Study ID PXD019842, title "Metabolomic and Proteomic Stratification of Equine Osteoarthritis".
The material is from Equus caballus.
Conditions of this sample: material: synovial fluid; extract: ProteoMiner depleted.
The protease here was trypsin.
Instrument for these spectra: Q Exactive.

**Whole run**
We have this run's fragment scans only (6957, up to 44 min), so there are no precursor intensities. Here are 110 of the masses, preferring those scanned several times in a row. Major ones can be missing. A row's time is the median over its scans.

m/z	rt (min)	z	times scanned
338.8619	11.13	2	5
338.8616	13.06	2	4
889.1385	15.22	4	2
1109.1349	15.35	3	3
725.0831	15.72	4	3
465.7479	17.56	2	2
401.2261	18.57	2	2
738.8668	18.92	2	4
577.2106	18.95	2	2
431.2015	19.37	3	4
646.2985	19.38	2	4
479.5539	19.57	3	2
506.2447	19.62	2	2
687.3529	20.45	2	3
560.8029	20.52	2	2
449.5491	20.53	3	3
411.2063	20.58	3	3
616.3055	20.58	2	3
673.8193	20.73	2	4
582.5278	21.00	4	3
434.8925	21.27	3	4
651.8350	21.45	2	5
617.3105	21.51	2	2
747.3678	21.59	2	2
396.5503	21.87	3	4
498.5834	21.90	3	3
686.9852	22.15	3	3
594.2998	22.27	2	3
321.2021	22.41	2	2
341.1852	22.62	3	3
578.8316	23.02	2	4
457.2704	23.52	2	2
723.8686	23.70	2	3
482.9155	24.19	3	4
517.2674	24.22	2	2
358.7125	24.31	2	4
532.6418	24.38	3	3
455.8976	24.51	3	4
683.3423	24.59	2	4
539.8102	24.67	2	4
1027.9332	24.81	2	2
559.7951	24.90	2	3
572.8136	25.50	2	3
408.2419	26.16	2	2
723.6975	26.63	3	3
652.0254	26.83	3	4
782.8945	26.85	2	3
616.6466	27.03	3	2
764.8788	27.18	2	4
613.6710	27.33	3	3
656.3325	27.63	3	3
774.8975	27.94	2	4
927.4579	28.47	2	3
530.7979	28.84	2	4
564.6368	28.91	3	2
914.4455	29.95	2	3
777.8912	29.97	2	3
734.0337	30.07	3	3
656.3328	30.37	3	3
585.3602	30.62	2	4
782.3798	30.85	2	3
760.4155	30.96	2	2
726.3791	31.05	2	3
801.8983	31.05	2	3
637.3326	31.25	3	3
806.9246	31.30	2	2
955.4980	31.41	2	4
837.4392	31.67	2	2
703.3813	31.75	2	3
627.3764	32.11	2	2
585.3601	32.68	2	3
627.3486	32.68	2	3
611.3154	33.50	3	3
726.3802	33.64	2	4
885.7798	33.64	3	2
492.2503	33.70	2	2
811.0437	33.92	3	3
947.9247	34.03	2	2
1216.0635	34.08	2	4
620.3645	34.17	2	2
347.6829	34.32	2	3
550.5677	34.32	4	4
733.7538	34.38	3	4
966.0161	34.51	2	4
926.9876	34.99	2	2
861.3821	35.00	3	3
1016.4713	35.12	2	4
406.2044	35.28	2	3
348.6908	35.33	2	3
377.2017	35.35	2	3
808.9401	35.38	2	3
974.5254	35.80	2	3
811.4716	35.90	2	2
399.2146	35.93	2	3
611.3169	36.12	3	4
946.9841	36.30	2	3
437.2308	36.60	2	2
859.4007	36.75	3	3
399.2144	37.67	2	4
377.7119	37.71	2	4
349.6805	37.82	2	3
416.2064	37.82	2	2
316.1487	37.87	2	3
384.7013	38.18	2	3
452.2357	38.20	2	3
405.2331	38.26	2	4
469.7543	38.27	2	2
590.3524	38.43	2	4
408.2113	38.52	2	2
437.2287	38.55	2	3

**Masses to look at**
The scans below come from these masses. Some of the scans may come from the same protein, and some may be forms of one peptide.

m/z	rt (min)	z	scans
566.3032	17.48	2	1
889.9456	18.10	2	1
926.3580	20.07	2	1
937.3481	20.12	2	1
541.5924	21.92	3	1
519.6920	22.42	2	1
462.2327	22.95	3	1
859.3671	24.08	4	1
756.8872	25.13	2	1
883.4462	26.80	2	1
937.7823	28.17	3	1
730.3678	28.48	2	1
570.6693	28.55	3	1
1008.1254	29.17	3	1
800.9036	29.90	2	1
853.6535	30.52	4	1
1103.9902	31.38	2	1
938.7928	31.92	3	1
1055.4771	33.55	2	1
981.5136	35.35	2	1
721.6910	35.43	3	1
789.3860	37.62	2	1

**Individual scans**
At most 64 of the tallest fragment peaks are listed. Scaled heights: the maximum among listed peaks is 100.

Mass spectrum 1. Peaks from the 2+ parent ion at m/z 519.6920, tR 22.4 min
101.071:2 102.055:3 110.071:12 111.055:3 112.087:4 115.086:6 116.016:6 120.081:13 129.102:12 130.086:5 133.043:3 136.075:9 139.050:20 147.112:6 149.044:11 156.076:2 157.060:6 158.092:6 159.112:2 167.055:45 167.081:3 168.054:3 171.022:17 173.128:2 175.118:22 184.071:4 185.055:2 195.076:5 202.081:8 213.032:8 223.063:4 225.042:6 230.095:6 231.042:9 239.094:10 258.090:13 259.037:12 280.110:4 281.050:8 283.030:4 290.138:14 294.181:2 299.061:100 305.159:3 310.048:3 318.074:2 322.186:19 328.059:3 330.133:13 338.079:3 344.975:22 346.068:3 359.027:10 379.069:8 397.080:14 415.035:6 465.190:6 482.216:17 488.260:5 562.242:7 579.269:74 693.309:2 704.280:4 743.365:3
Peak annotations:
mz,ion
579.269,y4
175.118,y1
322.186,y2
482.216,y3
290.138,y4²⁺
120.081,imm F
259.037,b2
231.042,a2
562.242,y4-NH3
465.190,y3-NH3
116.016,a1
158.092,y1-NH3
112.087,imm R-NH3
305.159,y2-NH3
133.043,imm C(cam)
328.059,b3-H2O
346.068,b3
693.309,y5
318.074,a3
Peptide call: C(pyrocam)DSNPC(cam)FR
Probability correct: 0.75
Protein: Thrombospondin-4 (THBS4, F7E0P3), if the peptide is right

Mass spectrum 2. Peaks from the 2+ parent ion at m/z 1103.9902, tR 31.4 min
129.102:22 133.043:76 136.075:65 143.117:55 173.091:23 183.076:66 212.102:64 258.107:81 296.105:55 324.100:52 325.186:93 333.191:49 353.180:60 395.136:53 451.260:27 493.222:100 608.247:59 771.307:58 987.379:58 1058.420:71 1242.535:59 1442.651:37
Peak annotations:
mz,ion
493.222,y3
258.107,b3
133.043,imm C(cam)
1058.420,y8
183.076,b2-H2O
136.075,imm Y
353.180,b4-H2O
1242.535,y10
608.247,y4
987.379,y7
771.307,y5
296.105,internal C(cam)Y-CO
395.136,internal C(cam)YA
324.100,internal C(cam)Y
333.191,y2
1442.651,y12
173.091,a2
129.102,y1-H2O
Peptide call: EAGIC(cam)YASIALATDYDC(cam)WK
Probability correct: 0.99
Protein: S-methyl-5'-thioadenosine phosphorylase (MTAP, F7C819)

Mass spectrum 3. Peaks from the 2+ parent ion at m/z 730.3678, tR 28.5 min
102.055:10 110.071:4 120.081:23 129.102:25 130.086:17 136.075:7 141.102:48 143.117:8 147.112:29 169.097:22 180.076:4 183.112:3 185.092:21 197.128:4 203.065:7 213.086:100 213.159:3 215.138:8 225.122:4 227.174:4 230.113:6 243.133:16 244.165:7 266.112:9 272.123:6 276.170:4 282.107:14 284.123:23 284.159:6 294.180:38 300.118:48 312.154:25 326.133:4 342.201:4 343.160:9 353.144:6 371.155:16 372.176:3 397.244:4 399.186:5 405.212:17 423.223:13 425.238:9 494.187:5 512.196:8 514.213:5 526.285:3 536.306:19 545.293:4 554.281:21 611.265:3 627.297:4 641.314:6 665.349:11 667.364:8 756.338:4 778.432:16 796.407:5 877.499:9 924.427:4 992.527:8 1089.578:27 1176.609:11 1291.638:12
Peak annotations:
mz,ion
213.086,internal PD
300.118,internal PDS
141.102,a2
294.180,y2
147.112,y1
1089.578,y9
129.102,y1-H2O
312.154,internal PDV
120.081,imm F
284.123,b3
169.097,b2
554.281,internal PDVLE
185.092,internal SP
536.306,y4
130.086,y1-NH3
405.212,y3-H2O
371.155,b4
778.432,y6
243.133,internal LE
282.107,internal PDS-H2O
423.223,y3
1291.638,y11
665.349,y5
1176.609,y10
102.055,imm E
425.238,internal PDVL
266.112,b3-H2O
877.499,y7
343.160,a4
667.364,internal PDVLEI
992.527,y8
512.196,internal PDSPD
215.138,internal LE-CO
203.065,internal DS
353.144,b4-H2O
399.186,internal SPDV
342.201,internal VLE
276.170,y2-H2O
545.293,y9²⁺
924.427,b9
225.122,internal LE-H2O
611.265,internal PDSPDV
213.159,internal VL
372.176,internal EIE
Peptide call: APDSPDVLEIEFK
Probability correct: 0.99
Protein: Argininosuccinate synthase (ASS1, A0A3Q2HRU5)

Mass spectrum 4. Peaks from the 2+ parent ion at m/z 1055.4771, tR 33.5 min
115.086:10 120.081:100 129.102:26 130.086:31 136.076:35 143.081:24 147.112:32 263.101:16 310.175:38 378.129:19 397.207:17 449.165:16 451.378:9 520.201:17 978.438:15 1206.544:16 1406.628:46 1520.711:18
Peak annotations:
mz,ion
120.081,imm F
1406.628,y12
310.175,y2
136.076,imm Y
147.112,y1
130.086,y1-NH3
129.102,y1-H2O
143.081,b2
378.129,internal FDD
397.207,y3
520.201,b5
1206.544,y10
263.101,internal FD
449.165,internal AFDD
978.438,y8
115.086,a2
Peptide call: AAFDDAIAELDTLSEESYK with a sodium ion in place of a proton (+21.982 Da) (unlocalised)
Probability correct: 0.40
Protein: 14-3-3 protein epsilon (YWHAE, A0A5F5PYF1), if the peptide is right

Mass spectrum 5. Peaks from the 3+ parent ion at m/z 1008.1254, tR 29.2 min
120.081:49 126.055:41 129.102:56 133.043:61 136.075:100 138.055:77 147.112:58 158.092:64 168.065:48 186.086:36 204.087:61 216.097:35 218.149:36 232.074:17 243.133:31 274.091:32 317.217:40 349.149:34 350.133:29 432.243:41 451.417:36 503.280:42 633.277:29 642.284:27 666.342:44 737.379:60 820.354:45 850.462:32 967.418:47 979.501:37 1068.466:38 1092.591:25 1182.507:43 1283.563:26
Peak annotations:
mz,ion
136.075,imm Y
158.092,a2
133.043,imm C(cam)
737.379,y7
147.112,y1
129.102,y1-H2O
120.081,imm F
967.418,b8
820.354,b7
666.342,y6
1182.507,b10
503.280,y5
432.243,y4
317.217,y3
1068.466,b9
979.501,y9
186.086,b2
218.149,y2
216.097,internal TN
349.149,b3
850.462,y8
243.133,internal EI
633.277,b11-H2O²⁺
350.133,internal YAD
642.284,b11²⁺
1283.563,b11
1092.591,y10
232.074,internal C(cam)A
Peptide call: NAYARDEFTNTC(cam)AADTEIELAYADVAK
Probability correct: 0.99
Protein: Chloride intracellular channel protein (CLIC5, A0A3Q2I8W6)

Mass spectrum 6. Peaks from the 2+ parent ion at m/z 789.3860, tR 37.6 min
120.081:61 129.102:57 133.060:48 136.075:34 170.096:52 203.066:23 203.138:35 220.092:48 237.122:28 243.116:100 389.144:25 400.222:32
Peak annotations:
mz,ion
133.060,y1
220.092,y2
389.144,b3
203.066,y2-NH3
Peptide call: SWDVETATELLLSN
Probability correct: 0.60
Protein: Ubiquitin-conjugating enzyme E2 K (UBE2K, A0A9L0RW33), if the peptide is right

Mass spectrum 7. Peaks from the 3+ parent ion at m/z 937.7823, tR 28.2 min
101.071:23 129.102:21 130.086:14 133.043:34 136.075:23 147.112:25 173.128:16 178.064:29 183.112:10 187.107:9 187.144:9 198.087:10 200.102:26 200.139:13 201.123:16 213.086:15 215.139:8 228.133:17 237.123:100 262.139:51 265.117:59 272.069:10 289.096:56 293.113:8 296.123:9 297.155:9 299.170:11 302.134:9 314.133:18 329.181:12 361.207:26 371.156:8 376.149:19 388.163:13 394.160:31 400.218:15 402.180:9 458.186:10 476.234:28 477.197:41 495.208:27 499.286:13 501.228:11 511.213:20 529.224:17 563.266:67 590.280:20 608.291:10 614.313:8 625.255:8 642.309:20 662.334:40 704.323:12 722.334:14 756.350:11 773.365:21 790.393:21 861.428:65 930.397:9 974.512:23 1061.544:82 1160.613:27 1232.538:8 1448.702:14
Peak annotations:
mz,ion
237.123,a2
1061.544,y10
563.266,y5
861.428,y8
265.117,b2
289.096,internal C(cam)Q
262.139,y2
477.197,b4-H2O
662.334,y6
133.043,imm C(cam)
394.160,b3
476.234,y4
1160.613,y11
495.208,b4
200.102,internal AQ
361.207,y3
147.112,y1
101.071,imm Q
136.075,imm Y
974.512,y9
773.365,y7-NH3
129.102,y1-H2O
790.393,y7
590.280,b5-H2O
376.149,b3-H2O
314.133,internal PTD
228.133,internal IN
529.224,internal PTDGSA
201.123,internal SL
173.128,internal SL-CO
400.218,internal SLAQ
722.334,b6
1448.702,y13
130.086,y1-NH3
388.163,internal C(cam)QV
200.139,internal IN-CO
329.181,internal TIN
704.323,b6-H2O
299.170,internal AQV
608.291,b5
183.112,internal SL-H2O
458.186,internal PTDGS
187.144,internal TI-CO
302.134,internal VSD
187.107,internal VS
402.180,internal IC(cam)Q
296.123,internal PTD-H2O
371.156,internal PTDG
1232.538,b12-H2O
215.139,internal TI
293.113,internal YE
Peptide call: TYETINPTDGSAIC(cam)QVSLAQVSDVDK
Probability correct: 0.99
Protein: 10-formyltetrahydrofolate dehydrogenase (ALDH1L1, H9H007)

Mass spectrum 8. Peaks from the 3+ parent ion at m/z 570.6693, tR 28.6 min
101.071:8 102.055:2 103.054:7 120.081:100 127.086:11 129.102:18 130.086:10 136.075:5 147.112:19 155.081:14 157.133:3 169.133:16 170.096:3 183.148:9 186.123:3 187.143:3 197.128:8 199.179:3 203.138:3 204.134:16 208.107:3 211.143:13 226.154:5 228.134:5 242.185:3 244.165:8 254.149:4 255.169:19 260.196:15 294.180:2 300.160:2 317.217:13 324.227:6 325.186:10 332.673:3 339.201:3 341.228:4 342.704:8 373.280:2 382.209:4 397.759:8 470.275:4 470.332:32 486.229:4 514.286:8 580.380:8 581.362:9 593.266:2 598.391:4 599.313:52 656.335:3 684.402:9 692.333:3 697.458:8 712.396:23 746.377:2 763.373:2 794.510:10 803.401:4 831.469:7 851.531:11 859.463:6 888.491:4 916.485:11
Peak annotations:
mz,ion
120.081,imm F
599.313,b5
470.332,y4
712.396,b6
147.112,y1
129.102,y1-H2O
169.133,internal PV-CO
260.196,y2
155.081,internal GP
211.143,internal PI
916.485,b8
851.531,y8
127.086,internal GP-CO
130.086,y1-NH3
794.510,y7
325.186,internal PVQ
183.148,internal PI-CO
581.362,y5-NH3
684.402,a6
397.759,y7²⁺
197.128,internal PV
697.458,y6
101.071,imm Q
831.469,a7
859.463,b7
324.227,internal PIL
228.134,internal VQ
341.228,b3
470.275,b4
888.491,a8
598.391,y5
486.229,internal AREE
382.209,internal GPVQ
254.149,internal GPV
339.201,internal QPI
242.185,y2-H2O
157.133,a2
187.143,y3²⁺
373.280,y3
300.160,b5²⁺
102.055,imm E
Peptide call: IAREEIFGPVQPILK
Probability correct: 0.99
Protein: Retinaldehyde dehydrogenase 3 (ALDH1A3, A0A9L0SS01)

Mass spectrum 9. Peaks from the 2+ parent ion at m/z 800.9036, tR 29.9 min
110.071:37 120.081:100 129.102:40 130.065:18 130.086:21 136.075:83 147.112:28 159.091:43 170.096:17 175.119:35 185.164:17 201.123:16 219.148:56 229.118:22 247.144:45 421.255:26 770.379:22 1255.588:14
Peak annotations:
mz,ion
120.081,imm F
136.075,imm Y
219.148,a2
247.144,b2
175.119,y1
421.255,y3
770.379,y6
229.118,internal VE
201.123,internal VE-CO
1255.588,y10
Peptide call: VFVEEQVYADFVR
Probability correct: 0.90
Protein: Retinaldehyde dehydrogenase 3 (ALDH1A3, A0A9L0SS01)

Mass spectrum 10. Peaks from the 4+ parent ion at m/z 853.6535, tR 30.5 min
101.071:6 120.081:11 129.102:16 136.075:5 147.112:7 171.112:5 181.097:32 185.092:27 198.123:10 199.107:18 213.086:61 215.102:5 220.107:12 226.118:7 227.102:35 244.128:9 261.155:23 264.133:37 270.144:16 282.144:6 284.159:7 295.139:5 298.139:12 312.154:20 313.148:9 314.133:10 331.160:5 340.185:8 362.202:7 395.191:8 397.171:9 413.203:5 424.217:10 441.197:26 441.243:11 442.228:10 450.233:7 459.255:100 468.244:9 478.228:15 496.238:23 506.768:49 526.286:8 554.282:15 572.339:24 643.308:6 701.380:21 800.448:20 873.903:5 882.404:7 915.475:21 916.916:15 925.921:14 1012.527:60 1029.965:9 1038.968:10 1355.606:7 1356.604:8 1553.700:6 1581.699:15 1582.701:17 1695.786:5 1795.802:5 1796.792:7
Peak annotations: no ion series assigned
Peptide call: unidentified

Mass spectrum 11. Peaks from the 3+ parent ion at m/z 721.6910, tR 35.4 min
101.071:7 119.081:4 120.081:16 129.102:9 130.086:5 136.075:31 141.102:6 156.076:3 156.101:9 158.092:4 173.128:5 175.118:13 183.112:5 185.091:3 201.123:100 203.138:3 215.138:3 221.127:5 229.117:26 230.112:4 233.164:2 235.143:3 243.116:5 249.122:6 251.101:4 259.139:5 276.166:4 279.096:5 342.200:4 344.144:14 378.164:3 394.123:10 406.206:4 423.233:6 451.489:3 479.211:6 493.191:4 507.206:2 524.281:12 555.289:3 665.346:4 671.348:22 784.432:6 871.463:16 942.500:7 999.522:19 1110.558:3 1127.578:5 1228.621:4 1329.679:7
Peak annotations: no ion series assigned
Peptide call: unknown

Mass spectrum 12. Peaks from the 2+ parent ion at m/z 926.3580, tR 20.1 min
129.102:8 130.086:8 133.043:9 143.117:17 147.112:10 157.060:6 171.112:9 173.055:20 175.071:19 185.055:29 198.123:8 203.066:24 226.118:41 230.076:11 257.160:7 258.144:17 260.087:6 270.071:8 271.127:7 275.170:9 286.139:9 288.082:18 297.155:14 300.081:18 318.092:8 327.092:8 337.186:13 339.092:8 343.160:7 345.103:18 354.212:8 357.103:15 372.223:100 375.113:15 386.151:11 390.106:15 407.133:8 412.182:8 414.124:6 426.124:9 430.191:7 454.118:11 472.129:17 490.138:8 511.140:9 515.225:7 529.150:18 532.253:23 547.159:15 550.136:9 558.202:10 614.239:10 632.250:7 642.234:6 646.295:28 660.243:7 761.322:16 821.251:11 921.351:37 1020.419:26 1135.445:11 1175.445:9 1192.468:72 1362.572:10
Peak annotations:
mz,ion
372.223,y3
1192.468,y10
226.118,internal PQ
921.351,y7
185.055,b2-H2O
646.295,y5
1020.419,y8
203.066,b2
532.253,y4
173.055,internal DG
175.071,a2
288.082,internal DGD
300.081,b3-H2O
529.150,b6-H2O
345.103,internal DGDG
143.117,internal GI-CO
258.144,y2-NH3
472.129,b5-H2O
761.322,y6
390.106,internal C(cam)DN
375.113,b4
547.159,b6
357.103,b4-H2O
1135.445,y9
230.076,internal DN
147.112,y1
1362.572,y12
286.139,internal DGI
275.170,y2
550.136,internal C(cam)DNC(cam)
133.043,imm C(cam)
1175.445,y10-NH3
171.112,internal GI
130.086,y1-NH3
354.212,y3-H2O
490.138,b5
198.123,internal PQ-CO
129.102,y1-H2O
318.092,b3
660.243,b7
515.225,y4-NH3
632.250,a7
343.160,internal GDGI
257.160,y2-H2O
260.087,internal SDG
642.234,b7-H2O
Peptide call: DSDGDGIGDVC(cam)DNC(cam)PQK
Probability correct: 0.99
Protein: Cartilage oligomeric matrix protein (COMP, F6U3D3)

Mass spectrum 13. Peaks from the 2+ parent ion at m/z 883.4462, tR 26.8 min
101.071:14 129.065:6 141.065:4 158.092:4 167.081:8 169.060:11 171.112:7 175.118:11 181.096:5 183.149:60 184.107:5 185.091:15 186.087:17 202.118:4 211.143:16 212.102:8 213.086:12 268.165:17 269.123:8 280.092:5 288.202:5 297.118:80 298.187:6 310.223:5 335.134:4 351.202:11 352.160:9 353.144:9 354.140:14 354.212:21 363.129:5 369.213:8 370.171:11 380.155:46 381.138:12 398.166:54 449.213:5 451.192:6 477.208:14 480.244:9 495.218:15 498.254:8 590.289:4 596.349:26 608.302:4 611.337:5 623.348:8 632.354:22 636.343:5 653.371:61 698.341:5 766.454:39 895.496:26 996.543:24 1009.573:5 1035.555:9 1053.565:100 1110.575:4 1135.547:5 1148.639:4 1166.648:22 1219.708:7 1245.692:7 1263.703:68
Peak annotations: no ion series assigned
Peptide call: no peptide assigned

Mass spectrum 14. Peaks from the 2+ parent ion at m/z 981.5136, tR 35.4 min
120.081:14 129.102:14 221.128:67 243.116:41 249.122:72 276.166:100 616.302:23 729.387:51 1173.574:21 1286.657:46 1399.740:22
Peak annotations:
mz,ion
276.166,y2
249.122,b2
221.128,a2
729.387,y7
1286.657,y12
616.302,y6
1399.740,y13
1173.574,y11
120.081,imm F
Peptide call: TFVSQIIDTLDIGPADTR
Probability correct: 0.90
Protein: Matrilin-3 (MATN3, A0A9L0SUF5)

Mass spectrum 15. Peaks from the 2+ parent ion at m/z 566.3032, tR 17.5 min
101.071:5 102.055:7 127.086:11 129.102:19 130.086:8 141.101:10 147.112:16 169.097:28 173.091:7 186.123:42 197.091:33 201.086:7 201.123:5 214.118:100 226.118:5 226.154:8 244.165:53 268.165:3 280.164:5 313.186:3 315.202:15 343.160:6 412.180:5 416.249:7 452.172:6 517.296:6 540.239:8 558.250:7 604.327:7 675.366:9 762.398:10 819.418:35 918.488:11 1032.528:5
Peak annotations:
mz,ion
244.165,y2
129.102,y1-H2O
147.112,y1
315.202,y3
918.488,y10
675.366,y7
130.086,y1-NH3
226.154,y2-H2O
604.327,y6
416.249,y4
517.296,y5
Peptide call: GRAATASTTAPK
Probability correct: 0.90
Protein: Ig-like domain-containing protein (H9GZT5)

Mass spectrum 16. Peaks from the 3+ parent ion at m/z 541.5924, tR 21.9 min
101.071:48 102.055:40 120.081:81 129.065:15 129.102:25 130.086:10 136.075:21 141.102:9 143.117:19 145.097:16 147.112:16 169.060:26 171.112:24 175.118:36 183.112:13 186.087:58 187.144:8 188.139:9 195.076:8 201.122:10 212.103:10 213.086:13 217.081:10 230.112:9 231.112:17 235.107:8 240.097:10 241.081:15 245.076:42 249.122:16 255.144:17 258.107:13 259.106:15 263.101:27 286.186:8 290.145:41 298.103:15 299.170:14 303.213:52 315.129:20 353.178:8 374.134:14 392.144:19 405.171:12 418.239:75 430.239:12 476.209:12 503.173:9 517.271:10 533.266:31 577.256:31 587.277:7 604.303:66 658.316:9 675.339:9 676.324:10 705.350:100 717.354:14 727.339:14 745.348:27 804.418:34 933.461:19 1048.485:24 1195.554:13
Peak annotations:
mz,ion
705.350,y6
120.081,imm F
418.239,y3
604.303,y5
186.087,internal GQ
303.213,y2
101.071,imm Q
245.076,internal DE
102.055,imm E
804.418,y7
533.266,y4
263.101,internal FD
129.102,y1-H2O
1048.485,y9
171.112,b2
315.129,internal GQE
933.461,y8
392.144,internal EFD
143.117,a2
147.112,y1
374.134,internal EFD-H2O
299.170,b3
1195.554,y10
258.107,internal QE
183.112,internal VT-H2O
217.081,internal DE-CO
240.097,internal QE-H2O
130.086,y1-NH3
201.122,internal VT
230.112,internal QE-CO
235.107,internal FD-CO
286.186,y2-NH3
353.178,y6²⁺
587.277,y5-NH3
Peptide call: LGQEFDEVTADDRK
Probability correct: 0.99
Protein: Fatty acid binding protein 4 (FABP4, A0A3Q2L425)

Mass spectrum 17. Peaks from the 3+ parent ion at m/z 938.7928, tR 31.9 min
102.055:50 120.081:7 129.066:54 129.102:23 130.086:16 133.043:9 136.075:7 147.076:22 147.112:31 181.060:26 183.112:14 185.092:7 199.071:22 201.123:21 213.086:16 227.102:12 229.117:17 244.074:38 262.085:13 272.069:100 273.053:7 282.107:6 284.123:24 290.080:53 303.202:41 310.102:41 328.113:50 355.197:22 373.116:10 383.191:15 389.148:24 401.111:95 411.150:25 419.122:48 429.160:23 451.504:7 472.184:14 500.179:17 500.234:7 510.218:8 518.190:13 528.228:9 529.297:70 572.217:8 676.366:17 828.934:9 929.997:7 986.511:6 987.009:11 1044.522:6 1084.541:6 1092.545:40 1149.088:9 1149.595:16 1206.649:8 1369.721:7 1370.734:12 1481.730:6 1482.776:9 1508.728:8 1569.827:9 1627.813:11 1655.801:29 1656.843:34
Peak annotations:
mz,ion
272.069,b2-H2O
401.111,b3-H2O
529.297,y5
290.080,b2
328.113,internal PDD
102.055,a1
419.122,b3
303.202,y3
1092.545,y19²⁺
147.112,y1
389.148,internal C(cam)EV
284.123,internal PEG
129.102,y1-H2O
429.160,internal PDDT
201.123,internal TV
500.179,b4-H2O
229.117,internal EV
676.366,y6
1149.595,y20²⁺ 13C
213.086,internal PD
130.086,y1-NH3
383.191,internal PEGV
183.112,internal TV-H2O
518.190,b4
262.085,a2
227.102,internal PE
1370.734,y11 13C
987.009,y17²⁺ 13C
528.228,internal PDDTV
1149.088,y20²⁺
1569.827,y13
828.934,y14²⁺
133.043,imm C(cam)
1206.649,y10
1369.721,y11
185.092,internal PD-CO
136.075,imm Y
120.081,imm F
986.511,y17²⁺
Peptide call: EC(cam)EVLPDDTVSSLYNRFLFPEGVK
Probability correct: 0.99
Protein: 10-formyltetrahydrofolate dehydrogenase (ALDH1L1, H9H007)

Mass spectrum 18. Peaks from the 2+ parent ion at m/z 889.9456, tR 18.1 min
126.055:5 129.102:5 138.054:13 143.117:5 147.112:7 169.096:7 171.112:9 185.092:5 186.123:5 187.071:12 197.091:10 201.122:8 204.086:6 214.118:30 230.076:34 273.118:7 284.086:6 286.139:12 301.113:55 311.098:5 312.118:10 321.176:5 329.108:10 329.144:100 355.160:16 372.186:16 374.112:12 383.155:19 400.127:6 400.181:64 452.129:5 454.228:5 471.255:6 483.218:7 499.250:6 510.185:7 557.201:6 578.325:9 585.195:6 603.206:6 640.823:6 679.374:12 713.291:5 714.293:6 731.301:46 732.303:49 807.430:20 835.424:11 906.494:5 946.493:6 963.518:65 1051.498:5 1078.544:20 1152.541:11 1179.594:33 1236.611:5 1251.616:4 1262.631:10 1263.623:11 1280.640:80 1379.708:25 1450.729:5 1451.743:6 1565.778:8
Peak annotations:
mz,ion
329.144,b3
1280.640,y12
963.518,y9
400.181,b4
301.113,internal NDA
230.076,internal ND
1179.594,y11
214.118,b2
1379.708,y13
1078.544,y10
807.430,y7
383.155,b4-NH3
372.186,a4
679.374,y6
286.139,internal DAV
187.071,internal DA
1263.623,y12-NH3
312.118,b3-NH3
197.091,b2-NH3
1262.631,y12-H2O
171.112,internal AV
578.325,y5
1565.778,y15
201.122,internal VT
147.112,y1
946.493,y9-NH3
471.255,a5
499.250,b5
640.823,y12²⁺
143.117,internal AV-CO
129.102,y1-H2O
321.176,y3
906.494,y8
186.123,a2
Peptide call: VNDAVTTDGVQTTRSSK
Probability correct: 0.99
Protein: Immmunoglobulin lambda light chain variable region (IGL, A0A0A1E470)

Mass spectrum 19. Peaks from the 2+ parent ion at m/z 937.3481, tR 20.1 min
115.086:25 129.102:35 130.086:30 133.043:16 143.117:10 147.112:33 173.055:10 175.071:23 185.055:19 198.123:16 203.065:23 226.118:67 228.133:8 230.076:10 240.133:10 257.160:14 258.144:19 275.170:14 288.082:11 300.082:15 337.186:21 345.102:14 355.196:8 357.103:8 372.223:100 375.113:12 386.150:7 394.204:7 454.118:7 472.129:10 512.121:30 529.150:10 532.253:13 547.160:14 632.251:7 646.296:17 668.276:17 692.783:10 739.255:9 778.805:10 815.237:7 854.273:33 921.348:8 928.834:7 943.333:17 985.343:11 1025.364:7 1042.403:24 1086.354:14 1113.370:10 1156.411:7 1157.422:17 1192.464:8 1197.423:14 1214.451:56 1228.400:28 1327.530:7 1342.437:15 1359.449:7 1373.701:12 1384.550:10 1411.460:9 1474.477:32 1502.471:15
Relative to scan 12, the neutral mass is about 21.98 Da heavier. Shared peaks include that scan's b4, b6, y1, y2, y3, y4, y5 and y7. Shifted by that mass: scan 12's y9 to 1157.422, y10 to 1214.451, y12 to 1384.550.
Peak annotations:
mz,ion
372.223,y3
226.118,internal PQ
1214.451,y10
129.102,y1-H2O
854.273,b9
147.112,y1
1474.477,a14
130.086,y1-NH3
1228.400,b12
175.071,a2
203.065,b2
258.144,y2-NH3
185.055,b2-H2O
1157.422,y9
646.296,y5
198.123,internal PQ-CO
133.043,imm C(cam)
1502.471,b14
300.082,b3-H2O
1342.437,b13
1197.423,y10-NH3
275.170,y2
345.102,internal DGDG
257.160,y2-H2O
547.160,b6
532.253,y4
375.113,b4
288.082,internal DGD
472.129,b5-H2O
173.055,internal DG
1384.550,y12
230.076,internal DN
692.783,y12²⁺
1113.370,b11
778.805,y14²⁺
529.150,b6-H2O
921.348,y7
355.196,y3-NH3
357.103,b4-H2O
228.133,internal GIG
1327.530,y11
386.150,internal C(cam)PQ
928.834,prec-NH3²⁺
Peptide call: DSDGDGIGDVC(cam)DNC(cam)PQK with a sodium ion in place of a proton (+21.982 Da); the site is not settled
Probability correct: 0.90
Protein: Cartilage oligomeric matrix protein (COMP, F6U3D3)

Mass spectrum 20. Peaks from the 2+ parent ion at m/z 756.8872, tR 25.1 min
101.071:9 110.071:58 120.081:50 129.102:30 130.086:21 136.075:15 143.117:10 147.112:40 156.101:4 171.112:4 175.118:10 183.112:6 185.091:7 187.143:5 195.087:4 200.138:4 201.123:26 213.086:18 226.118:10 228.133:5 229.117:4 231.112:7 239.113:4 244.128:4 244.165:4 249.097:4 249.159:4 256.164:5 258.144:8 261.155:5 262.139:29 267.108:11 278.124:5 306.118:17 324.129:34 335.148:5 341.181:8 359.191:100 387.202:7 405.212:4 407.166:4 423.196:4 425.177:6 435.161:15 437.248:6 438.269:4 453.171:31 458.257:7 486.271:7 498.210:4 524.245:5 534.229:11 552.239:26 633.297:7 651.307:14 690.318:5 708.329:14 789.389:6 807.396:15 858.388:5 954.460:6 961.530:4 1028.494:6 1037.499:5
Peak annotations:
mz,ion
359.191,y3
110.071,imm H
120.081,imm F
147.112,y1
324.129,b3
453.171,b4
129.102,y1-H2O
262.139,y2
201.123,internal TV
552.239,b5
130.086,y1-NH3
213.086,internal PD
306.118,b3-H2O
807.396,b8
435.161,b4-H2O
708.329,b7
651.307,b6
534.229,b5-H2O
267.108,internal HE
341.181,y3-H2O
185.091,internal PD-CO
458.257,y4
633.297,b6-H2O
789.389,b8-H2O
425.177,a4
954.460,b9
183.112,internal TV-H2O
690.318,b7-H2O
524.245,a5
1037.499,b10-H2O
256.164,internal VVG
244.128,y2-H2O
239.113,internal HE-CO
229.117,internal EV
195.087,internal GH
423.196,internal GHEV
405.212,internal GVFT
249.097,internal HE-H2O
961.530,y9
Peptide call: EGHEVVGVFTVPDK
Probability correct: 0.99
Protein: 10-formyltetrahydrofolate dehydrogenase (ALDH1L1, H9H007)

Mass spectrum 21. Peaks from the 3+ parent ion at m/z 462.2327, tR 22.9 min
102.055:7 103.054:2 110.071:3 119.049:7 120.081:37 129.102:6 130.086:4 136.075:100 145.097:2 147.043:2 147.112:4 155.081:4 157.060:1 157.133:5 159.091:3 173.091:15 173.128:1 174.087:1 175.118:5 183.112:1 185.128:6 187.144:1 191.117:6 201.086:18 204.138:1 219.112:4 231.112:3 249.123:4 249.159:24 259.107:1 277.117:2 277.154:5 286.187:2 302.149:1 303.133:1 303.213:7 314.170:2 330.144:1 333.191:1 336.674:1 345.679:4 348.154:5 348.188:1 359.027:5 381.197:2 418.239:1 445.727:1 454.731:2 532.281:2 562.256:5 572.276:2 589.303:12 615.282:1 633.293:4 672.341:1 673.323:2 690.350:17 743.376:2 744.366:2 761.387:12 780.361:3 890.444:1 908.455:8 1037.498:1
Peak annotations:
mz,ion
136.075,imm Y
120.081,imm F
249.159,a2
201.086,internal AE
690.350,y6
173.091,internal AT
761.387,y7
589.303,y5
908.455,y8
303.213,y2
102.055,imm E
185.128,internal LA
191.117,internal FA-CO
129.102,y1-H2O
157.133,internal LA-CO
348.154,internal AEF
277.154,b2
249.123,internal EF-CO
155.081,internal AT-H2O
147.112,y1
219.112,internal FA
345.679,y6²⁺
130.086,y1-NH3
454.731,y8²⁺
743.376,y7-H2O
314.170,internal LAE
673.323,y6-NH3
532.281,y4
572.276,y5-NH3
277.117,internal EF
744.366,y7-NH3
381.197,y7²⁺
286.187,y2-NH3
145.097,internal AT-CO
445.727,y8-H2O²⁺
1037.498,y9
259.107,internal EF-H2O
672.341,y6-H2O
336.674,y6-H2O²⁺
418.239,y3
348.188,b3
330.144,internal AEF-H2O
890.444,y8-H2O
Peptide call: YLAEFATGNDRK
Probability correct: 0.99
Protein: 14-3-3 protein epsilon (YWHAE, A0A5F5PYF1)

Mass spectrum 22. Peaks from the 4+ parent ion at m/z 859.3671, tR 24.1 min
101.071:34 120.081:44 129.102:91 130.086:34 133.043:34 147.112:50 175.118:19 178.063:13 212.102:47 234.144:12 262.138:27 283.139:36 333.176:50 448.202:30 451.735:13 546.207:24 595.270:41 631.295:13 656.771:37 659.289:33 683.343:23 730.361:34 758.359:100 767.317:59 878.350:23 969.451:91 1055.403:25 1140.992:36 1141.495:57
Peak annotations:
mz,ion
758.359,b6
129.102,y1-H2O
969.451,b8
767.317,y7
1141.495,b21²⁺ 13C
333.176,y3
147.112,y1
212.102,internal PN
120.081,imm F
595.270,y5
283.139,internal PGQ
1140.992,b21²⁺
133.043,imm C(cam)
130.086,y1-NH3
730.361,a6
101.071,imm Q
659.289,b5
448.202,y4
262.138,y2
1055.403,y9
546.207,b4
878.350,y8-NH3
631.295,a5
Peptide call: DNC(cam)RLVPNPGQEDADRDGVGDVC(cam)QGDFDADK
Probability correct: 0.90
Protein: Cartilage oligomeric matrix protein (COMP, F6U3D3)

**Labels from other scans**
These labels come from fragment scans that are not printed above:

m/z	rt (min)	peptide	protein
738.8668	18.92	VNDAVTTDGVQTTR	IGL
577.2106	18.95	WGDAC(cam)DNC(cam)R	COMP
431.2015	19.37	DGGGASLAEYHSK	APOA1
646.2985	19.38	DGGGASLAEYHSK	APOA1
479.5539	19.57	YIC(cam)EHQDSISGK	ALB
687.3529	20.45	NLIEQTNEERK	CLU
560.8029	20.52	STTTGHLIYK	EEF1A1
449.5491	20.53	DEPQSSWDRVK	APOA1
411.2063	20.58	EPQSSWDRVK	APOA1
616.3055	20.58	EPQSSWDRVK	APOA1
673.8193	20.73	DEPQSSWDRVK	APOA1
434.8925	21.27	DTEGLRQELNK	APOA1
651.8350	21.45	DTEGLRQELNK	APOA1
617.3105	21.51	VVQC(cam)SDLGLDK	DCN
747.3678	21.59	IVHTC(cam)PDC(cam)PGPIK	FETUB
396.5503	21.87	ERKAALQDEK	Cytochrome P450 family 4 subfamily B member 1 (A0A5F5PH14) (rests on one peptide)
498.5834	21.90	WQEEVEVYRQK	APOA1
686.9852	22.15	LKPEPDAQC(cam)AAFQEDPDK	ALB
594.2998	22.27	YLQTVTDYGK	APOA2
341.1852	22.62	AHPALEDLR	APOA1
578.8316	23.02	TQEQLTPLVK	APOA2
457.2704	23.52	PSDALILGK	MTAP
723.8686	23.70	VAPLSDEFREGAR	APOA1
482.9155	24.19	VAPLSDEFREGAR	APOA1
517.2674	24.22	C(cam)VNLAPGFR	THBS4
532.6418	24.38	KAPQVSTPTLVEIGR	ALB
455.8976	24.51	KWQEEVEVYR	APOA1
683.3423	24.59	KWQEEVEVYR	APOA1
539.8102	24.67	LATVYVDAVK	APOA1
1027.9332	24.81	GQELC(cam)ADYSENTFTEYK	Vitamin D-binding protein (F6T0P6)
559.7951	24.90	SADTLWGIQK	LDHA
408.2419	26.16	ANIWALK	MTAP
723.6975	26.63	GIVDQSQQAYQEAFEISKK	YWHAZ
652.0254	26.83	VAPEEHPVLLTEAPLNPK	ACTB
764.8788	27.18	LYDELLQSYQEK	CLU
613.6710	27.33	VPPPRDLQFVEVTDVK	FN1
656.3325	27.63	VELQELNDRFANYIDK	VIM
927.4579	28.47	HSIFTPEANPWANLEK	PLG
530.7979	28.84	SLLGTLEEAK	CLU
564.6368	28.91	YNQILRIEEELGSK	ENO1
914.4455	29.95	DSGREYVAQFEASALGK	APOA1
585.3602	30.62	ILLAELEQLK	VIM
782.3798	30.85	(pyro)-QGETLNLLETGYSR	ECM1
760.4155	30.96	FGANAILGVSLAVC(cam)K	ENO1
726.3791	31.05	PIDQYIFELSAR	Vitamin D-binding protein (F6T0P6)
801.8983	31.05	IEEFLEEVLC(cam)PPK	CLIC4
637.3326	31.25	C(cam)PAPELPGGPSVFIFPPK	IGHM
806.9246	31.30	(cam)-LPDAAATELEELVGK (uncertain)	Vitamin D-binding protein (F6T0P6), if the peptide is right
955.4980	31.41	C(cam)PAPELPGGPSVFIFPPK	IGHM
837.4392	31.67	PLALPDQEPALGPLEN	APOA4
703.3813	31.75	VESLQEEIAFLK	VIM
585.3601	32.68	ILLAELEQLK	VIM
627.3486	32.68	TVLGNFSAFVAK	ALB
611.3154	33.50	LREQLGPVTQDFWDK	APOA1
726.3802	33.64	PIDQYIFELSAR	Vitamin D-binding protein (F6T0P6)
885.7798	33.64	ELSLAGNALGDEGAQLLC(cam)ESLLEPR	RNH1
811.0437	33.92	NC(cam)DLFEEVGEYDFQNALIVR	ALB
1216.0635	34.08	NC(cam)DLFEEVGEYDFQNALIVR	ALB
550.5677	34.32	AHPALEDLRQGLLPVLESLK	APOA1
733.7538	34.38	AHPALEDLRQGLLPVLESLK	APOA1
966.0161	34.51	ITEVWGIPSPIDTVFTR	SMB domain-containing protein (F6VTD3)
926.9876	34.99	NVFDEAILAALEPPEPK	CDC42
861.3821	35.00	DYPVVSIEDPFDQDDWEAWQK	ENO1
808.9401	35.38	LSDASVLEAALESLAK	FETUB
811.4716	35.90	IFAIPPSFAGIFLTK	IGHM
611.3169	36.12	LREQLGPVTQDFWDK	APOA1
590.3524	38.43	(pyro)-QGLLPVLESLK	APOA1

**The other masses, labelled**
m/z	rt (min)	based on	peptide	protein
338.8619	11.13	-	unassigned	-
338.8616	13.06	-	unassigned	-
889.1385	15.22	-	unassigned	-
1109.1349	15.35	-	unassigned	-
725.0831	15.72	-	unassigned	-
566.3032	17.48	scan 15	GRAATASTTAPK	Ig-like domain-containing protein (H9GZT5)
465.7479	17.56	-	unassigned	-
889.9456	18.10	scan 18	VNDAVTTDGVQTTRSSK	IGL
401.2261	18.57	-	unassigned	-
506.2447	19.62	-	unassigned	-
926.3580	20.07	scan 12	DSDGDGIGDVC(cam)DNC(cam)PQK	COMP
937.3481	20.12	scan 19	DSDGDGIGDVC(cam)DNC(cam)PQK with a sodium ion in place of a proton (+21.982 Da); the site is not settled	COMP
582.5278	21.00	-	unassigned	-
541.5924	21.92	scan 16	LGQEFDEVTADDRK	FABP4
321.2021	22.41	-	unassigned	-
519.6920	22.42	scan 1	C(pyrocam)DSNPC(cam)FR (uncertain)	THBS4, if the peptide is right
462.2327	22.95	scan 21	YLAEFATGNDRK	YWHAE
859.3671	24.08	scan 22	DNC(cam)RLVPNPGQEDADRDGVGDVC(cam)QGDFDADK	COMP
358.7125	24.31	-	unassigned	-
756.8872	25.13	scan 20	EGHEVVGVFTVPDK	ALDH1L1
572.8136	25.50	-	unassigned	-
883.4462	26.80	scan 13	unassigned	-
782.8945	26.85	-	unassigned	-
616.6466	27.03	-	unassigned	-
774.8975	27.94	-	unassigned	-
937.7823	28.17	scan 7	TYETINPTDGSAIC(cam)QVSLAQVSDVDK	ALDH1L1
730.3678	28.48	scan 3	APDSPDVLEIEFK	ASS1
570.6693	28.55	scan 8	IAREEIFGPVQPILK	ALDH1A3
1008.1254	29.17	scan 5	NAYARDEFTNTC(cam)AADTEIELAYADVAK	CLIC5
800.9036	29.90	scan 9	VFVEEQVYADFVR	ALDH1A3
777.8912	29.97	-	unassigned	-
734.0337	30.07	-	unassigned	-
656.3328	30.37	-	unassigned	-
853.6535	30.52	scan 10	unassigned	-
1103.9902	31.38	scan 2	EAGIC(cam)YASIALATDYDC(cam)WK	MTAP
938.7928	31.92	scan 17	EC(cam)EVLPDDTVSSLYNRFLFPEGVK	ALDH1L1
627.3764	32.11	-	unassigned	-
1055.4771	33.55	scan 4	AAFDDAIAELDTLSEESYK, carrying a sodium ion in place of a proton (+21.982 Da) at an undetermined site (only a guess)	YWHAE, if the peptide is right
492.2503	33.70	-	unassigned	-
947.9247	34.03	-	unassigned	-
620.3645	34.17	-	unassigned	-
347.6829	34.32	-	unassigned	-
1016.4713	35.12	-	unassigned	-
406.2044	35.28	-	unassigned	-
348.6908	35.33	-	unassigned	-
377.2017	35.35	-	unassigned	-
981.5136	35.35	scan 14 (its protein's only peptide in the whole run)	TFVSQIIDTLDIGPADTR	MATN3 (rests on one peptide)
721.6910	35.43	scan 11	unassigned	-
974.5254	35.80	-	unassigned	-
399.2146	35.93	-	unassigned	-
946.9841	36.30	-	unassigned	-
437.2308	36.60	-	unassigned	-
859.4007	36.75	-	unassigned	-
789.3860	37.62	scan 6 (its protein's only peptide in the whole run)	SWDVETATELLLSN (uncertain)	UBE2K, if the peptide is right (rests on one peptide)
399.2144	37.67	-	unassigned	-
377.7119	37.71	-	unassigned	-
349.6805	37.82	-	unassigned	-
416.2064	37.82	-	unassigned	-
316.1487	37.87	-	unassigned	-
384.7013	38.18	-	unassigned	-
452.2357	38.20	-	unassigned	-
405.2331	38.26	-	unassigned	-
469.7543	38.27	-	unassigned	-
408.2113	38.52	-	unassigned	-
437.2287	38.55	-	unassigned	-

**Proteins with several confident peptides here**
- Scans 7, 17 and 20: 3 peptides of 10-formyltetrahydrofolate dehydrogenase (ALDH1L1, H9H007). These scans cover residues 22-35, 151-174 and 450-475 of its 914 residues.
- Scans 8 and 9: 2 peptides of Retinaldehyde dehydrogenase 3 (ALDH1A3, A0A9L0SS01). These scans cover residues 393-405 and 480-494 of its 585 residues.
- Scans 12, 19 and 22: 2 peptides of Cartilage oligomeric matrix protein (COMP, F6U3D3). These scans cover residues 401-417 and 486-516 of its 761 residues.